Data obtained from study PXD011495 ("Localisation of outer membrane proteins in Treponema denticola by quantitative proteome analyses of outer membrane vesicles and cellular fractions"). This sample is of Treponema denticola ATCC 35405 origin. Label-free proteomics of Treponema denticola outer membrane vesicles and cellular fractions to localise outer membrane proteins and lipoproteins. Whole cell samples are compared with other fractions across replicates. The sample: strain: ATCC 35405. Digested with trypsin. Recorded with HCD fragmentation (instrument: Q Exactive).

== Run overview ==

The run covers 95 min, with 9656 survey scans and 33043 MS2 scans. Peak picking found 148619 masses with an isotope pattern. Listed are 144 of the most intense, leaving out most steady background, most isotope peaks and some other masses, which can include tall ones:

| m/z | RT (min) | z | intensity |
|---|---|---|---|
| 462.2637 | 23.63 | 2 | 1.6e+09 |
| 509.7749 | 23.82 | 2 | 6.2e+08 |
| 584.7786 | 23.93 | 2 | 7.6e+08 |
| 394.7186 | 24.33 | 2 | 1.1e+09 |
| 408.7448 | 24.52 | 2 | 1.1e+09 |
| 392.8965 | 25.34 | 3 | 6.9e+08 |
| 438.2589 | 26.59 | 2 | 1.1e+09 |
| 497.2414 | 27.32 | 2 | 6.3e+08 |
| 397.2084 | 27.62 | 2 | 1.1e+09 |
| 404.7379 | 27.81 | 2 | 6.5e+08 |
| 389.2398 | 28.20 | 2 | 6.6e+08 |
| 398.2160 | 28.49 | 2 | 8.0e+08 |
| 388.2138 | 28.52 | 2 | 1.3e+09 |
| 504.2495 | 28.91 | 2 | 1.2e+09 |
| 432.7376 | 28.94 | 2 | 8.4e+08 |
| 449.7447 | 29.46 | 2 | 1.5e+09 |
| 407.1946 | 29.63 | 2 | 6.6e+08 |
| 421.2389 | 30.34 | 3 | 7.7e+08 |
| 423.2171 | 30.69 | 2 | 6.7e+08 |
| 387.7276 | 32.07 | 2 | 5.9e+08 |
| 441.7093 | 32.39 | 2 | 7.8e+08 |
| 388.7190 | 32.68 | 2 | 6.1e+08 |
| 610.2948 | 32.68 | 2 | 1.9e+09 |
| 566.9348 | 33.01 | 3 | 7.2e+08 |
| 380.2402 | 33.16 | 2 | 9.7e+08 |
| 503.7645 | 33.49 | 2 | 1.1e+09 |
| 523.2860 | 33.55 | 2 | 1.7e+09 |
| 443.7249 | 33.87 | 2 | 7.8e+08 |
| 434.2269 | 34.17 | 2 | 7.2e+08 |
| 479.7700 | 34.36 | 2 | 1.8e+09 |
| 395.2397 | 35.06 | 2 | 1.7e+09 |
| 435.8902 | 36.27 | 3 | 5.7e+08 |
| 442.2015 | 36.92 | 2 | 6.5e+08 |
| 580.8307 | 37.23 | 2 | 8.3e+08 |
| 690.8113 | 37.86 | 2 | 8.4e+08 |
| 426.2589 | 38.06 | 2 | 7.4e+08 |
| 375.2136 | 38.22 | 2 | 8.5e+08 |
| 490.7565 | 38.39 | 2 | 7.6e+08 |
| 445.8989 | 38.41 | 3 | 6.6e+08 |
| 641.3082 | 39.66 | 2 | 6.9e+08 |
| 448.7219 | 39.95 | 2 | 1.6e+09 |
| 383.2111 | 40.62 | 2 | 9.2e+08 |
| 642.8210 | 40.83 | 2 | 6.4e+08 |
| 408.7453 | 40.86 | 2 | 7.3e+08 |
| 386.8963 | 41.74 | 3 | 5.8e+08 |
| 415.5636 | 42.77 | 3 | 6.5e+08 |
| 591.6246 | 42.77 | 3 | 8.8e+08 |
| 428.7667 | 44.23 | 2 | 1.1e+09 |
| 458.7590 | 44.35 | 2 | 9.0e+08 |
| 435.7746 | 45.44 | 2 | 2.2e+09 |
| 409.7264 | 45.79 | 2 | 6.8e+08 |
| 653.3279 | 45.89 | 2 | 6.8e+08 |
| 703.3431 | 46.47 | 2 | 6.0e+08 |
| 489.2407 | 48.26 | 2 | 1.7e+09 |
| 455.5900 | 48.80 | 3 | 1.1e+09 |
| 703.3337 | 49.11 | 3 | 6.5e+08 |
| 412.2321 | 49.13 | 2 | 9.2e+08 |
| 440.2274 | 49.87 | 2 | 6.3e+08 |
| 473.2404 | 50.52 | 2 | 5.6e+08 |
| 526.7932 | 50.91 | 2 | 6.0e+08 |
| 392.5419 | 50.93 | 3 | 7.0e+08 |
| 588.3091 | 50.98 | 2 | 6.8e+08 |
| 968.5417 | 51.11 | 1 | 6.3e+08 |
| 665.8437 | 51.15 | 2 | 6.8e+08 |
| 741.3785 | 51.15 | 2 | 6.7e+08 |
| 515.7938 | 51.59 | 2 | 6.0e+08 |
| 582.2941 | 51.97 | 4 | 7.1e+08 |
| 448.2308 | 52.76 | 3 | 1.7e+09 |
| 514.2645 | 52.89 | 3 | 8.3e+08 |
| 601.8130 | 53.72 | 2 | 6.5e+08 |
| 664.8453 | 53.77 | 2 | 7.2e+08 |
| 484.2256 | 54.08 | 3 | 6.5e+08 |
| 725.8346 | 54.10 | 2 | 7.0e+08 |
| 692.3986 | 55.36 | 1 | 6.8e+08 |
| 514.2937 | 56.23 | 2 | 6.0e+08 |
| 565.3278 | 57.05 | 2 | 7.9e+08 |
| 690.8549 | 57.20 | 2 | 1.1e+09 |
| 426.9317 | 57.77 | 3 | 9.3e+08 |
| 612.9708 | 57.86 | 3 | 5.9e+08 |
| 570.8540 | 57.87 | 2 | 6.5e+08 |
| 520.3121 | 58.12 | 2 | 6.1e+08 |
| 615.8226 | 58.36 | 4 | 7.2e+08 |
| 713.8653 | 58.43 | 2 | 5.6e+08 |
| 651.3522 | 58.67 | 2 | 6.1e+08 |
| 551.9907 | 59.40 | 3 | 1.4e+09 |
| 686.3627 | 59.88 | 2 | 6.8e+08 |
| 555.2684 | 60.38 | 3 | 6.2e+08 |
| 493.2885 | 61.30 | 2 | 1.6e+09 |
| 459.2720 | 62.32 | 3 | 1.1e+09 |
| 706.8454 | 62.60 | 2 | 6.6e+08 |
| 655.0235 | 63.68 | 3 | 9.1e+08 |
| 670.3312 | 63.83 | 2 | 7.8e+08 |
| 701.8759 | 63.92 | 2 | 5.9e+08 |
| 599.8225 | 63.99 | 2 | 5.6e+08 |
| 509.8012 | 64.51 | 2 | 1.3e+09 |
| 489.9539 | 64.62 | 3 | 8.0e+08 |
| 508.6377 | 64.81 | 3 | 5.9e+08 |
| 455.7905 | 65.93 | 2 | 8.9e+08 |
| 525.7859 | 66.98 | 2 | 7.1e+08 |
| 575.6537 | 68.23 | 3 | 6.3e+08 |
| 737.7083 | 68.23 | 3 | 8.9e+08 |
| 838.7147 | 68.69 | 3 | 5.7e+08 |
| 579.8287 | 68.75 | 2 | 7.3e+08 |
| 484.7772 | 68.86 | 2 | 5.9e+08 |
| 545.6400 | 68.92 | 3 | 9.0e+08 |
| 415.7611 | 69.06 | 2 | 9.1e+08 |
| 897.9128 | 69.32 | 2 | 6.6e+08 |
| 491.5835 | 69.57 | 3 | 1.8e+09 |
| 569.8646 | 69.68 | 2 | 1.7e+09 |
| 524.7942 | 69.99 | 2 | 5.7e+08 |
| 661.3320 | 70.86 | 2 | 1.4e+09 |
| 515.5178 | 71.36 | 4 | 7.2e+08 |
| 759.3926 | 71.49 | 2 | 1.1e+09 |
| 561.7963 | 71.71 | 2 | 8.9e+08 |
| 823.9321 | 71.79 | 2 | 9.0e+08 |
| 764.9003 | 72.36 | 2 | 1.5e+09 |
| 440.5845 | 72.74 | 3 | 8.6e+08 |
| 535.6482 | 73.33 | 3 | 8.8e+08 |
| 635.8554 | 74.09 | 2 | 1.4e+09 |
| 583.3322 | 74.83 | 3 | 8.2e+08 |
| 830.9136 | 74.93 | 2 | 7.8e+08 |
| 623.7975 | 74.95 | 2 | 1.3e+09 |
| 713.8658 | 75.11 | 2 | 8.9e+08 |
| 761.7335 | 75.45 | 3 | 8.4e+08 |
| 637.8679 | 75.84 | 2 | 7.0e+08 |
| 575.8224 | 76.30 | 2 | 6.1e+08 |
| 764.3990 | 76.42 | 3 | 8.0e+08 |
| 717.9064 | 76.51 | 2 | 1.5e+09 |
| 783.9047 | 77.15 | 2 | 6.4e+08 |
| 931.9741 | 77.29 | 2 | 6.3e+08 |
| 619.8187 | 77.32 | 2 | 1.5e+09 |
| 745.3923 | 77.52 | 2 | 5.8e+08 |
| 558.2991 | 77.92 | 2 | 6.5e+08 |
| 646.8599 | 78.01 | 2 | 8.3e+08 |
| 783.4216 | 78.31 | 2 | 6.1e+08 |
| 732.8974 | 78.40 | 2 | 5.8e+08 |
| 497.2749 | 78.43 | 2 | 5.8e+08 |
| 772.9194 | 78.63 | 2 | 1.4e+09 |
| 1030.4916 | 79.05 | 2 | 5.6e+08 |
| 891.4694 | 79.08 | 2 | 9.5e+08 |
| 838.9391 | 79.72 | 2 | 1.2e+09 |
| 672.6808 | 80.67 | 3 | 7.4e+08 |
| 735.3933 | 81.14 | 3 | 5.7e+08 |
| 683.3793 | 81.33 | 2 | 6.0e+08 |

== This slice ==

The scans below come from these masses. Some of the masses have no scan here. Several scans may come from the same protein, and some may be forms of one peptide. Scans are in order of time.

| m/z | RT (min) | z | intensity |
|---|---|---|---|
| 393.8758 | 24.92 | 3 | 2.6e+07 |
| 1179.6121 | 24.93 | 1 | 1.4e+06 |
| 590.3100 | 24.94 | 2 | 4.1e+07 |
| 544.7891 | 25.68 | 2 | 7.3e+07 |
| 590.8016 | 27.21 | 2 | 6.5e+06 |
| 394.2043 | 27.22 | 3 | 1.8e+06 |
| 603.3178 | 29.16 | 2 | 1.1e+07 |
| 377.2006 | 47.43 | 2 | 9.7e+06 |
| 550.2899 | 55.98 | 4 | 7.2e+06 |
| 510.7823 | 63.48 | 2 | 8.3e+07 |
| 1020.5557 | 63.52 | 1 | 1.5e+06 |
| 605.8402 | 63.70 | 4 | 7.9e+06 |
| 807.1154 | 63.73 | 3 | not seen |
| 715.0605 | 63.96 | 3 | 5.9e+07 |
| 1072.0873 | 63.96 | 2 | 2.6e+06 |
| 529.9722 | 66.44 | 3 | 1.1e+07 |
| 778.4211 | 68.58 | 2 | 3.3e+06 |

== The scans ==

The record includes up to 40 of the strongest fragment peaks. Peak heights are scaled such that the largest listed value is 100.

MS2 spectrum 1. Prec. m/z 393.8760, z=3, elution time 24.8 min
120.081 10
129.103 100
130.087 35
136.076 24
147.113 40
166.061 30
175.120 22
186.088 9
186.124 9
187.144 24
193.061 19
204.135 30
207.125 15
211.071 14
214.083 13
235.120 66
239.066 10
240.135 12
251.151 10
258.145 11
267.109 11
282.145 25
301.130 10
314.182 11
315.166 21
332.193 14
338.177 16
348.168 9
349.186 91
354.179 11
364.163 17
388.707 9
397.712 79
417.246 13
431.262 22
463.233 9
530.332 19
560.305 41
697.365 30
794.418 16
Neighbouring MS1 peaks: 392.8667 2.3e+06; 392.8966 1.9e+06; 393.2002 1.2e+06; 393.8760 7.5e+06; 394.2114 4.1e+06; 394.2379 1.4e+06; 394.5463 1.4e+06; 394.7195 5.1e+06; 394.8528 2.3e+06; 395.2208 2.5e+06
Peak identities: 129.103 y(1)-H2O, 130.087 y(1)-NH3, 147.113 y(1), 186.088 QG internal, 186.124 y(2)-H2O, 204.135 y(2), 207.125 PH-CO internal, 235.120 PH internal, 267.109 HE internal, 314.182 y(3)-H2O, 315.166 y(3)-NH3, 332.193 y(3), 349.186 y(6)^2, 364.163 PHE internal, 388.707 y(7)-H2O^2, 397.712 y(7)^2, 431.262 y(4), 463.233 PHEV internal, 560.305 y(5), 697.365 y(6), 794.418 y(7)
Rank 1: NGTIPHEVQGK, probability 99%
Protein: Small ribosomal subunit protein uS5 (rpsE, Q73PL5)

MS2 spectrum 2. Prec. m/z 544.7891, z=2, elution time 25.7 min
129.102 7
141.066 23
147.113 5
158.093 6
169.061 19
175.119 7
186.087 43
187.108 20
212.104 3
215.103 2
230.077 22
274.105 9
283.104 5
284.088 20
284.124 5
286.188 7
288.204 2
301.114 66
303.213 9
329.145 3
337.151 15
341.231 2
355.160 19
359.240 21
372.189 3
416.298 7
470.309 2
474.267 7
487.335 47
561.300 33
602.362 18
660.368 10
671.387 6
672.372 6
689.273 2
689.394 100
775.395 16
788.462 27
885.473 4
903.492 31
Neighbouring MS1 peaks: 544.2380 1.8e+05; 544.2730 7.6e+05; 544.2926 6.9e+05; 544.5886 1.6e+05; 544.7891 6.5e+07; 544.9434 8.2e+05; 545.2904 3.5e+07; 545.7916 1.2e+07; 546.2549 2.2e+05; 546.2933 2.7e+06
Peak identities: 129.102 y(1)-H2O, 147.113 y(1), 158.093 a(2), 169.061 b(2)-NH3, 186.087 b(2), 187.108 VS internal, 215.103 DV internal, 230.077 ND internal, 274.105 SDA internal, 283.104 b(3)-H2O, 284.088 b(3)-NH3, 286.188 y(2)-NH3, 301.114 b(3), 303.213 y(2), 329.145 NDV internal, 341.231 AIR internal, 416.298 y(3), 470.309 y(4)-NH3, 487.335 y(4), 602.362 y(5), 671.387 y(6)-H2O, 672.372 y(6)-NH3, 689.394 y(6), 788.462 y(7), 885.473 y(8)-H2O, 903.492 y(8)
Rank 1: ANDVSDAIRK, probability 99%
Protein: Small ribosomal subunit protein uS5 (rpsE, Q73PL5)

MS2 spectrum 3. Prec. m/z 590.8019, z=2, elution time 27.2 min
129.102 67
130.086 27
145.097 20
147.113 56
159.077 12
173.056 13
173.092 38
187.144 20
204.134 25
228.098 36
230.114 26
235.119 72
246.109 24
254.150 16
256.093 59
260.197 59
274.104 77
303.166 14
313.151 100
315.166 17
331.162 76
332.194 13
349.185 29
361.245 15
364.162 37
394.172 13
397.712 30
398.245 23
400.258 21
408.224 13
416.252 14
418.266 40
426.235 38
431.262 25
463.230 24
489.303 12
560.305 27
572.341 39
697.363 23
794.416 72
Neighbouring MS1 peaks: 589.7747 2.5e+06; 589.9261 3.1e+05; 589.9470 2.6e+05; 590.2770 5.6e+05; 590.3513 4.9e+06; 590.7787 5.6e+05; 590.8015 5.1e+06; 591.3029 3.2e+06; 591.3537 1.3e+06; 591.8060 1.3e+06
Compared with scan 1, this peptide measures about 0.98 Da heavier. Shared peaks include that scan's y(2), y(3), y(4), y(5), y(6), y(6)^2, y(7) and y(7)^2.
Peak identities: 129.102 y(1)-H2O, 130.086 y(1)-NH3, 147.113 y(1), 173.056 b(2), 204.134 y(2), 246.109 a(3), 256.093 b(3)-H2O, 274.104 b(3), 315.166 y(3)-NH3, 332.194 y(3), 349.185 y(6)^2, 364.162 PHE internal, 397.712 y(7)^2, 431.262 y(4), 463.230 PHEV internal, 560.305 y(5), 697.363 y(6), 794.416 y(7)
Rank 1: N(deam)GTIPHEVQGK, probability 98%
Protein: Small ribosomal subunit protein uS5 (rpsE, Q73PL5)

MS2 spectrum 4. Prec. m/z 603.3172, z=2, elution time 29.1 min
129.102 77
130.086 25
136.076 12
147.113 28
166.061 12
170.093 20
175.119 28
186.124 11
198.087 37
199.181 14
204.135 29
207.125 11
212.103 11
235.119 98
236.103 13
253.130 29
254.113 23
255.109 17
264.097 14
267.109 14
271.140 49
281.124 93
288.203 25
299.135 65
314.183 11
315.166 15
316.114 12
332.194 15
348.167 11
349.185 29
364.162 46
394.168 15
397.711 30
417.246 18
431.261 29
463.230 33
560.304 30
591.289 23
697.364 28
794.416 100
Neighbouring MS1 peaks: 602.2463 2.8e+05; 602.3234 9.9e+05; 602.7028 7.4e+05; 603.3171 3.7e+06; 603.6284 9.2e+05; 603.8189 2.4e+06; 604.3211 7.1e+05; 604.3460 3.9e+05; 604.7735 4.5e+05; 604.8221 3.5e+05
Relative to scan 1, the neutral mass is about 26.01 Da heavier. Recurring here: scan 1's y(2), y(3), y(4), y(5), y(6), y(6)^2, y(7) and y(7)^2.
Peak identities: 129.102 y(1)-H2O, 130.086 y(1)-NH3, 147.113 y(1), 170.093 a(2), 186.124 y(2)-H2O, 198.087 b(2), 204.135 y(2), 207.125 PH-CO internal, 235.119 PH internal, 267.109 HE internal, 271.140 a(3), 281.124 b(3)-H2O, 299.135 b(3), 314.183 y(3)-H2O, 315.166 y(3)-NH3, 332.194 y(3), 349.185 y(6)^2, 364.162 PHE internal, 397.711 y(7)^2, 431.261 y(4), 463.230 PHEV internal, 560.304 y(5), 591.289 PHEVQ internal, 697.364 y(6), 794.416 y(7)
Rank 1: (+26)-NGTIPHEVQGK, probability 90%
Protein: Small ribosomal subunit protein uS5 (rpsE, Q73PL5)

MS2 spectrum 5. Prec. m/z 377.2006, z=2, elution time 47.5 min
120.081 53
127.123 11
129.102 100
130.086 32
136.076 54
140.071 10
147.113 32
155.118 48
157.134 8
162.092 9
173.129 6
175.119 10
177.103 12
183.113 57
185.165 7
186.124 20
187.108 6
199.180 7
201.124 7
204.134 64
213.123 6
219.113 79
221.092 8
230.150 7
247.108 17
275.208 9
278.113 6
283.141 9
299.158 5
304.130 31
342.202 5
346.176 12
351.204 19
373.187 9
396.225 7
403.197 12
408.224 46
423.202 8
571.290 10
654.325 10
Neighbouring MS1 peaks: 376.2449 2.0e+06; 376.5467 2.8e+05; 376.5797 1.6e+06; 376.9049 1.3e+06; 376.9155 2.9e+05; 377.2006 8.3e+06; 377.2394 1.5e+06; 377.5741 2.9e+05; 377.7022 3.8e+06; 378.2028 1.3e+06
Peak identities: 120.081 immonium F, 129.102 y(1)-H2O, 130.086 y(1)-NH3, 136.076 immonium Y, 147.113 y(1), 155.118 a(2), 183.113 b(2), 186.124 y(2)-H2O, 187.108 y(2)-NH3, 204.134 y(2), 221.092 GY internal, 278.113 GYG internal, 346.176 b(3), 351.204 y(3), 403.197 b(4), 408.224 y(4), 571.290 y(5)
Rank 1: (+26)-VGYGFGK, probability 85%
Protein: Small ribosomal subunit protein uS5 (rpsE, Q73PL5)

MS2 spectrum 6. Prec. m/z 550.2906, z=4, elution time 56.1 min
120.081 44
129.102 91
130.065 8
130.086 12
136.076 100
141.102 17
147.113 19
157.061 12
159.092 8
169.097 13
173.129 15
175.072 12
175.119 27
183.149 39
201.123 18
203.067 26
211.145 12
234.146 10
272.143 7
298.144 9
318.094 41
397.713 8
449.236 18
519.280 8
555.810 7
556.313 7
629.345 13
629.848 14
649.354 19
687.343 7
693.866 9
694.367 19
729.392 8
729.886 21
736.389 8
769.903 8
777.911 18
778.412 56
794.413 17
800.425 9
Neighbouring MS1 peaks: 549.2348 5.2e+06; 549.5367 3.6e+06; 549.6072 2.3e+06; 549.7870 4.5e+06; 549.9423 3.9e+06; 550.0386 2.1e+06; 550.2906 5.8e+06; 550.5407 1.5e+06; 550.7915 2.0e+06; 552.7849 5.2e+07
Peak identities: no ion series assigned
Rank 1: none found

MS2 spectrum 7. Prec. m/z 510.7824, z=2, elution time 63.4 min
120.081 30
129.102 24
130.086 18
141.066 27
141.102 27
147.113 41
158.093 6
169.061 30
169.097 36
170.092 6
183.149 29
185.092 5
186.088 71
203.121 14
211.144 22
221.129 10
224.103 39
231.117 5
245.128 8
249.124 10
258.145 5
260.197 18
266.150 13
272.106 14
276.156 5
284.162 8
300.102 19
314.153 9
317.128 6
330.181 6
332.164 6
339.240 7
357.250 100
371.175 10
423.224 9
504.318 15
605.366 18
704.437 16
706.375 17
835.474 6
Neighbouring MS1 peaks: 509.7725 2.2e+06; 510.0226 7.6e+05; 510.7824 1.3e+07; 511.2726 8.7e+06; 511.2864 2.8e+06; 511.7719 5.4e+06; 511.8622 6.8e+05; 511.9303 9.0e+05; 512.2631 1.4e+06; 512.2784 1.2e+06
Peak identities: 120.081 immonium F, 129.102 y(1)-H2O, 130.086 y(1)-NH3, 147.113 y(1), 158.093 a(2), 169.061 b(2)-NH3, 183.149 PL-CO internal, 186.088 b(2), 203.121 MV-CO internal, 211.144 PL internal, 221.129 TF-CO internal, 231.117 MV internal, 245.128 FP internal, 249.124 TF internal, 260.197 y(2), 300.102 b(3)-NH3, 314.153 MVT-H2O internal, 317.128 b(3), 332.164 MVT internal, 339.240 y(3)-H2O, 357.250 y(3), 504.318 y(4), 605.366 y(5), 704.437 y(6), 835.474 y(7)
Rank 1: ANMVTFPLK, probability 99%
Protein: Small ribosomal subunit protein uS5 (rpsE, Q73PL5)

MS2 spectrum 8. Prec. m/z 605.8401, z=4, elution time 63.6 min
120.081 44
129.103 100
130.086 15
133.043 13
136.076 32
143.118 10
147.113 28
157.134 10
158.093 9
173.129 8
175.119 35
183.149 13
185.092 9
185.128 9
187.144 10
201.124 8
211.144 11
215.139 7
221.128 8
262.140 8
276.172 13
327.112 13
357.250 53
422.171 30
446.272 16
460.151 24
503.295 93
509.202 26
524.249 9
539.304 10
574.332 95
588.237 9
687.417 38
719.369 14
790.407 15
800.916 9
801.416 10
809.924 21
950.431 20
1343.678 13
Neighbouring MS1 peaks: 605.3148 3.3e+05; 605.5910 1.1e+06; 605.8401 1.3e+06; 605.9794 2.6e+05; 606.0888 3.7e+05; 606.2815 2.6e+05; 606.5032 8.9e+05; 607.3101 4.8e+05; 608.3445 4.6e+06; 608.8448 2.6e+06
Peak identities: 120.081 immonium F, 133.043 immonium C(cam), 157.134 IA-CO internal, 158.093 y(1)-NH3, 175.119 y(1), 185.128 IA internal, 187.144 TI-CO internal, 215.139 TI internal, 276.172 b(2), 446.272 y(4), 503.295 y(5), 574.332 y(6), 687.417 y(7), 800.916 b(16)-H2O^2, 801.416 b(16)-NH3^2, 809.924 b(16)^2
Rank 1: FKGSSVLLRPAC(cam)SGTGIIAGGTIR as its M+2 isotope, probability 90%
Protein: Small ribosomal subunit protein uS5 (rpsE, Q73PL5)

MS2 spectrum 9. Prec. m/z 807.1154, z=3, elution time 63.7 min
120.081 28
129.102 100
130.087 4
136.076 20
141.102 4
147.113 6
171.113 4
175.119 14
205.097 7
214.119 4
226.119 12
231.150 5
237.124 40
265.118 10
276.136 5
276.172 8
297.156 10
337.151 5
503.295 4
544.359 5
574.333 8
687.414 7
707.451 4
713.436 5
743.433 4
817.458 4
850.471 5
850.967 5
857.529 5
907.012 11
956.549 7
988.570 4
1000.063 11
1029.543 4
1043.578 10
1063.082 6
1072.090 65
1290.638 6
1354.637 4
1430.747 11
Peak identities: 120.081 immonium F, 171.113 GI internal, 175.119 y(1), 276.172 b(2), 503.295 y(5), 574.333 y(6), 687.414 y(7), 850.471 y(17)^2, 850.967 y(17)^2 isotope, 857.529 y(9), 907.012 y(18)^2, 956.549 y(19)^2, 1000.063 y(20)^2, 1043.578 y(21)^2, 1063.082 y(22)-H2O^2, 1072.090 y(22)^2, 1430.747 y(15)
Rank 1: FKGSSVLLRPAC(cam)SGTGIIAGGTIR as its M+1 isotope, probability 99%
Protein: Small ribosomal subunit protein uS5 (rpsE, Q73PL5)

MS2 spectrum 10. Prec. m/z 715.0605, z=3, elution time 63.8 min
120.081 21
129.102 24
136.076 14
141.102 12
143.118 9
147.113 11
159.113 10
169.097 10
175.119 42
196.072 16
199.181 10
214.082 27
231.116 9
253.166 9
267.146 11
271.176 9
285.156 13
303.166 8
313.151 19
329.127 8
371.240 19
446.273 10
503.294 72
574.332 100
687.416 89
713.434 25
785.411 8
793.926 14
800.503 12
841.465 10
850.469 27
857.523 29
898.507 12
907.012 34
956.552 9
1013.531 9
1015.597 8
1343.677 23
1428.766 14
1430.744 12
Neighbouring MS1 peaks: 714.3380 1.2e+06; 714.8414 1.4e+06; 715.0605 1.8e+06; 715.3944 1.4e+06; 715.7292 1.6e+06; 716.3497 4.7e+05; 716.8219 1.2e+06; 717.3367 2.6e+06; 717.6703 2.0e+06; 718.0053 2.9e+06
Peak identities: 141.102 PA-CO internal, 169.097 PA internal, 175.119 y(1), 214.082 b(3)-H2O, 271.176 y(2)-NH3, 313.151 b(4)-H2O, 329.127 PAC(cam) internal, 371.240 y(3)-H2O, 446.273 y(4), 503.294 y(5), 574.332 y(6), 687.416 y(7), 713.434 b(7), 793.926 y(16)^2, 800.503 y(8), 841.465 y(17)-H2O^2, 850.469 y(17)^2, 857.523 y(9), 907.012 y(18)^2, 956.552 y(19)^2, 1015.597 y(11), 1343.677 b(14), 1430.744 y(15)
Rank 1: GSSVLLRPAC(cam)SGTGIIAGGTIR, probability 99%
Protein: Small ribosomal subunit protein uS5 (rpsE, Q73PL5)

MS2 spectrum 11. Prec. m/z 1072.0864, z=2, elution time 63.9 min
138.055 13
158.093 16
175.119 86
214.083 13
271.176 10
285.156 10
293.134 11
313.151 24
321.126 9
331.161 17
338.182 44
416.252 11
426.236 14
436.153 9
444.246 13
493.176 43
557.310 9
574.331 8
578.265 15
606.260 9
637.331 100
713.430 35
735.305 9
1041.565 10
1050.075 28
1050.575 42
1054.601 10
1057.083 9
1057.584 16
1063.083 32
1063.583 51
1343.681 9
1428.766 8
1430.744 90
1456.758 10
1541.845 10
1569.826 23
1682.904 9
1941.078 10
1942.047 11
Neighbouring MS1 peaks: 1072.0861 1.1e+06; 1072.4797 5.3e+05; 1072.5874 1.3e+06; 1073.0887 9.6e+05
Same neutral mass as scan 10, at another charge and at about the same time. Recurring here: that scan's b(7), b(14), y(1), y(6) and y(15).
Peak identities: 158.093 y(1)-NH3, 175.119 y(1), 214.083 b(3)-H2O, 271.176 y(2)-NH3, 313.151 b(4)-H2O, 331.161 b(4), 416.252 a(5), 426.236 b(5)-H2O, 444.246 b(5), 557.310 y(6)-NH3, 574.331 y(6), 713.430 b(7), 1063.083 precursor-H2O^2, 1063.583 precursor-NH3^2, 1343.681 b(14), 1428.766 a(15), 1430.744 y(15), 1456.758 b(15), 1682.904 y(17)-NH3
Rank 1: GSSVLLRPAC(cam)SGTGIIAGGTIR, probability 90%
Protein: Small ribosomal subunit protein uS5 (rpsE, Q73PL5)

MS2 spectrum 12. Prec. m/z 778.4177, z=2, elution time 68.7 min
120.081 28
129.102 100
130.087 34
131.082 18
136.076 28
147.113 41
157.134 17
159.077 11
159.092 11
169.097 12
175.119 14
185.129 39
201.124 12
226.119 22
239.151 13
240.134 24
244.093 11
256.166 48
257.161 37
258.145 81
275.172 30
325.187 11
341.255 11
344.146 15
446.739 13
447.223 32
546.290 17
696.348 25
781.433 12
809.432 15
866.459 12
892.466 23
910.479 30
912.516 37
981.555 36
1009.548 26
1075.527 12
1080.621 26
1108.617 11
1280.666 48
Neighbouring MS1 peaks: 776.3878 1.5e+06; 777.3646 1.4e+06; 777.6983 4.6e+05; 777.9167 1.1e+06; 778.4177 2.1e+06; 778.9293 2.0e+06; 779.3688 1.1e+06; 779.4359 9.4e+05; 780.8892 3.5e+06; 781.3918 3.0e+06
Peak identities: 120.081 immonium F, 129.102 y(1)-H2O, 130.087 y(1)-NH3, 131.082 SA-CO internal, 147.113 y(1), 157.134 AL-CO internal, 159.077 SA internal, 185.129 AL internal, 201.124 TV internal, 244.093 DQ internal, 256.166 VVG internal, 257.161 y(2)-H2O, 258.145 y(2)-NH3, 275.172 y(2), 446.739 b(8)-H2O^2, 447.223 y(4), 546.290 y(5), 696.348 b(6), 781.433 a(7), 809.432 b(7), 892.466 b(8)-H2O, 910.479 b(8), 912.516 y(9)-H2O, 981.555 a(9), 1009.548 b(9), 1080.621 a(10), 1108.617 b(10), 1280.666 b(12)
Rank 1: RFSFSALTVVGDQK as its M+1 isotope, probability 99%
Protein: Small ribosomal subunit protein uS5 (rpsE, Q73PL5)

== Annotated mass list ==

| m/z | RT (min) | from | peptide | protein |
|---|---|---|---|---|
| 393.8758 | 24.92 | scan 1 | NGTIPHEVQGK | rpsE |
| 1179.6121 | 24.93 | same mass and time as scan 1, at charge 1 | NGTIPHEVQGK | rpsE |
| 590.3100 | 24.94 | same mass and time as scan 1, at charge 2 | NGTIPHEVQGK | rpsE |
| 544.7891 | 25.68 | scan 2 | ANDVSDAIRK | rpsE |
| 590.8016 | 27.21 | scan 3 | N(deam)GTIPHEVQGK | rpsE |
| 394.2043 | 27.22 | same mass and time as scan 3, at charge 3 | N(deam)GTIPHEVQGK | rpsE |
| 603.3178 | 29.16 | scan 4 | (+26)-NGTIPHEVQGK | rpsE |
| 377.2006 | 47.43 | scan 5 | (+26)-VGYGFGK | rpsE |
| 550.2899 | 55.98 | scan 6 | no label | - |
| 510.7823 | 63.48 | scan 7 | ANMVTFPLK | rpsE |
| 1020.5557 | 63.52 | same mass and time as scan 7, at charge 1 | ANMVTFPLK | rpsE |
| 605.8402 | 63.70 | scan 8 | FKGSSVLLRPAC(cam)SGTGIIAGGTIR as its M+2 isotope | rpsE |
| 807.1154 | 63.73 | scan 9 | FKGSSVLLRPAC(cam)SGTGIIAGGTIR as its M+1 isotope | rpsE |
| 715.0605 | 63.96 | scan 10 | GSSVLLRPAC(cam)SGTGIIAGGTIR | rpsE |
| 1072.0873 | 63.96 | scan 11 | GSSVLLRPAC(cam)SGTGIIAGGTIR | rpsE |
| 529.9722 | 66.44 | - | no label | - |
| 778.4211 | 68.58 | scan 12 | RFSFSALTVVGDQK as its M+1 isotope | rpsE |

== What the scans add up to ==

- Scans 1, 2, 3, 4, 5, 7, 8, 9, 10, 11 and 12: 7 peptides of Small ribosomal subunit protein uS5 (rpsE, Q73PL5). These scans cover residues 37-50, 53-69 and 76-119 of its 173 residues.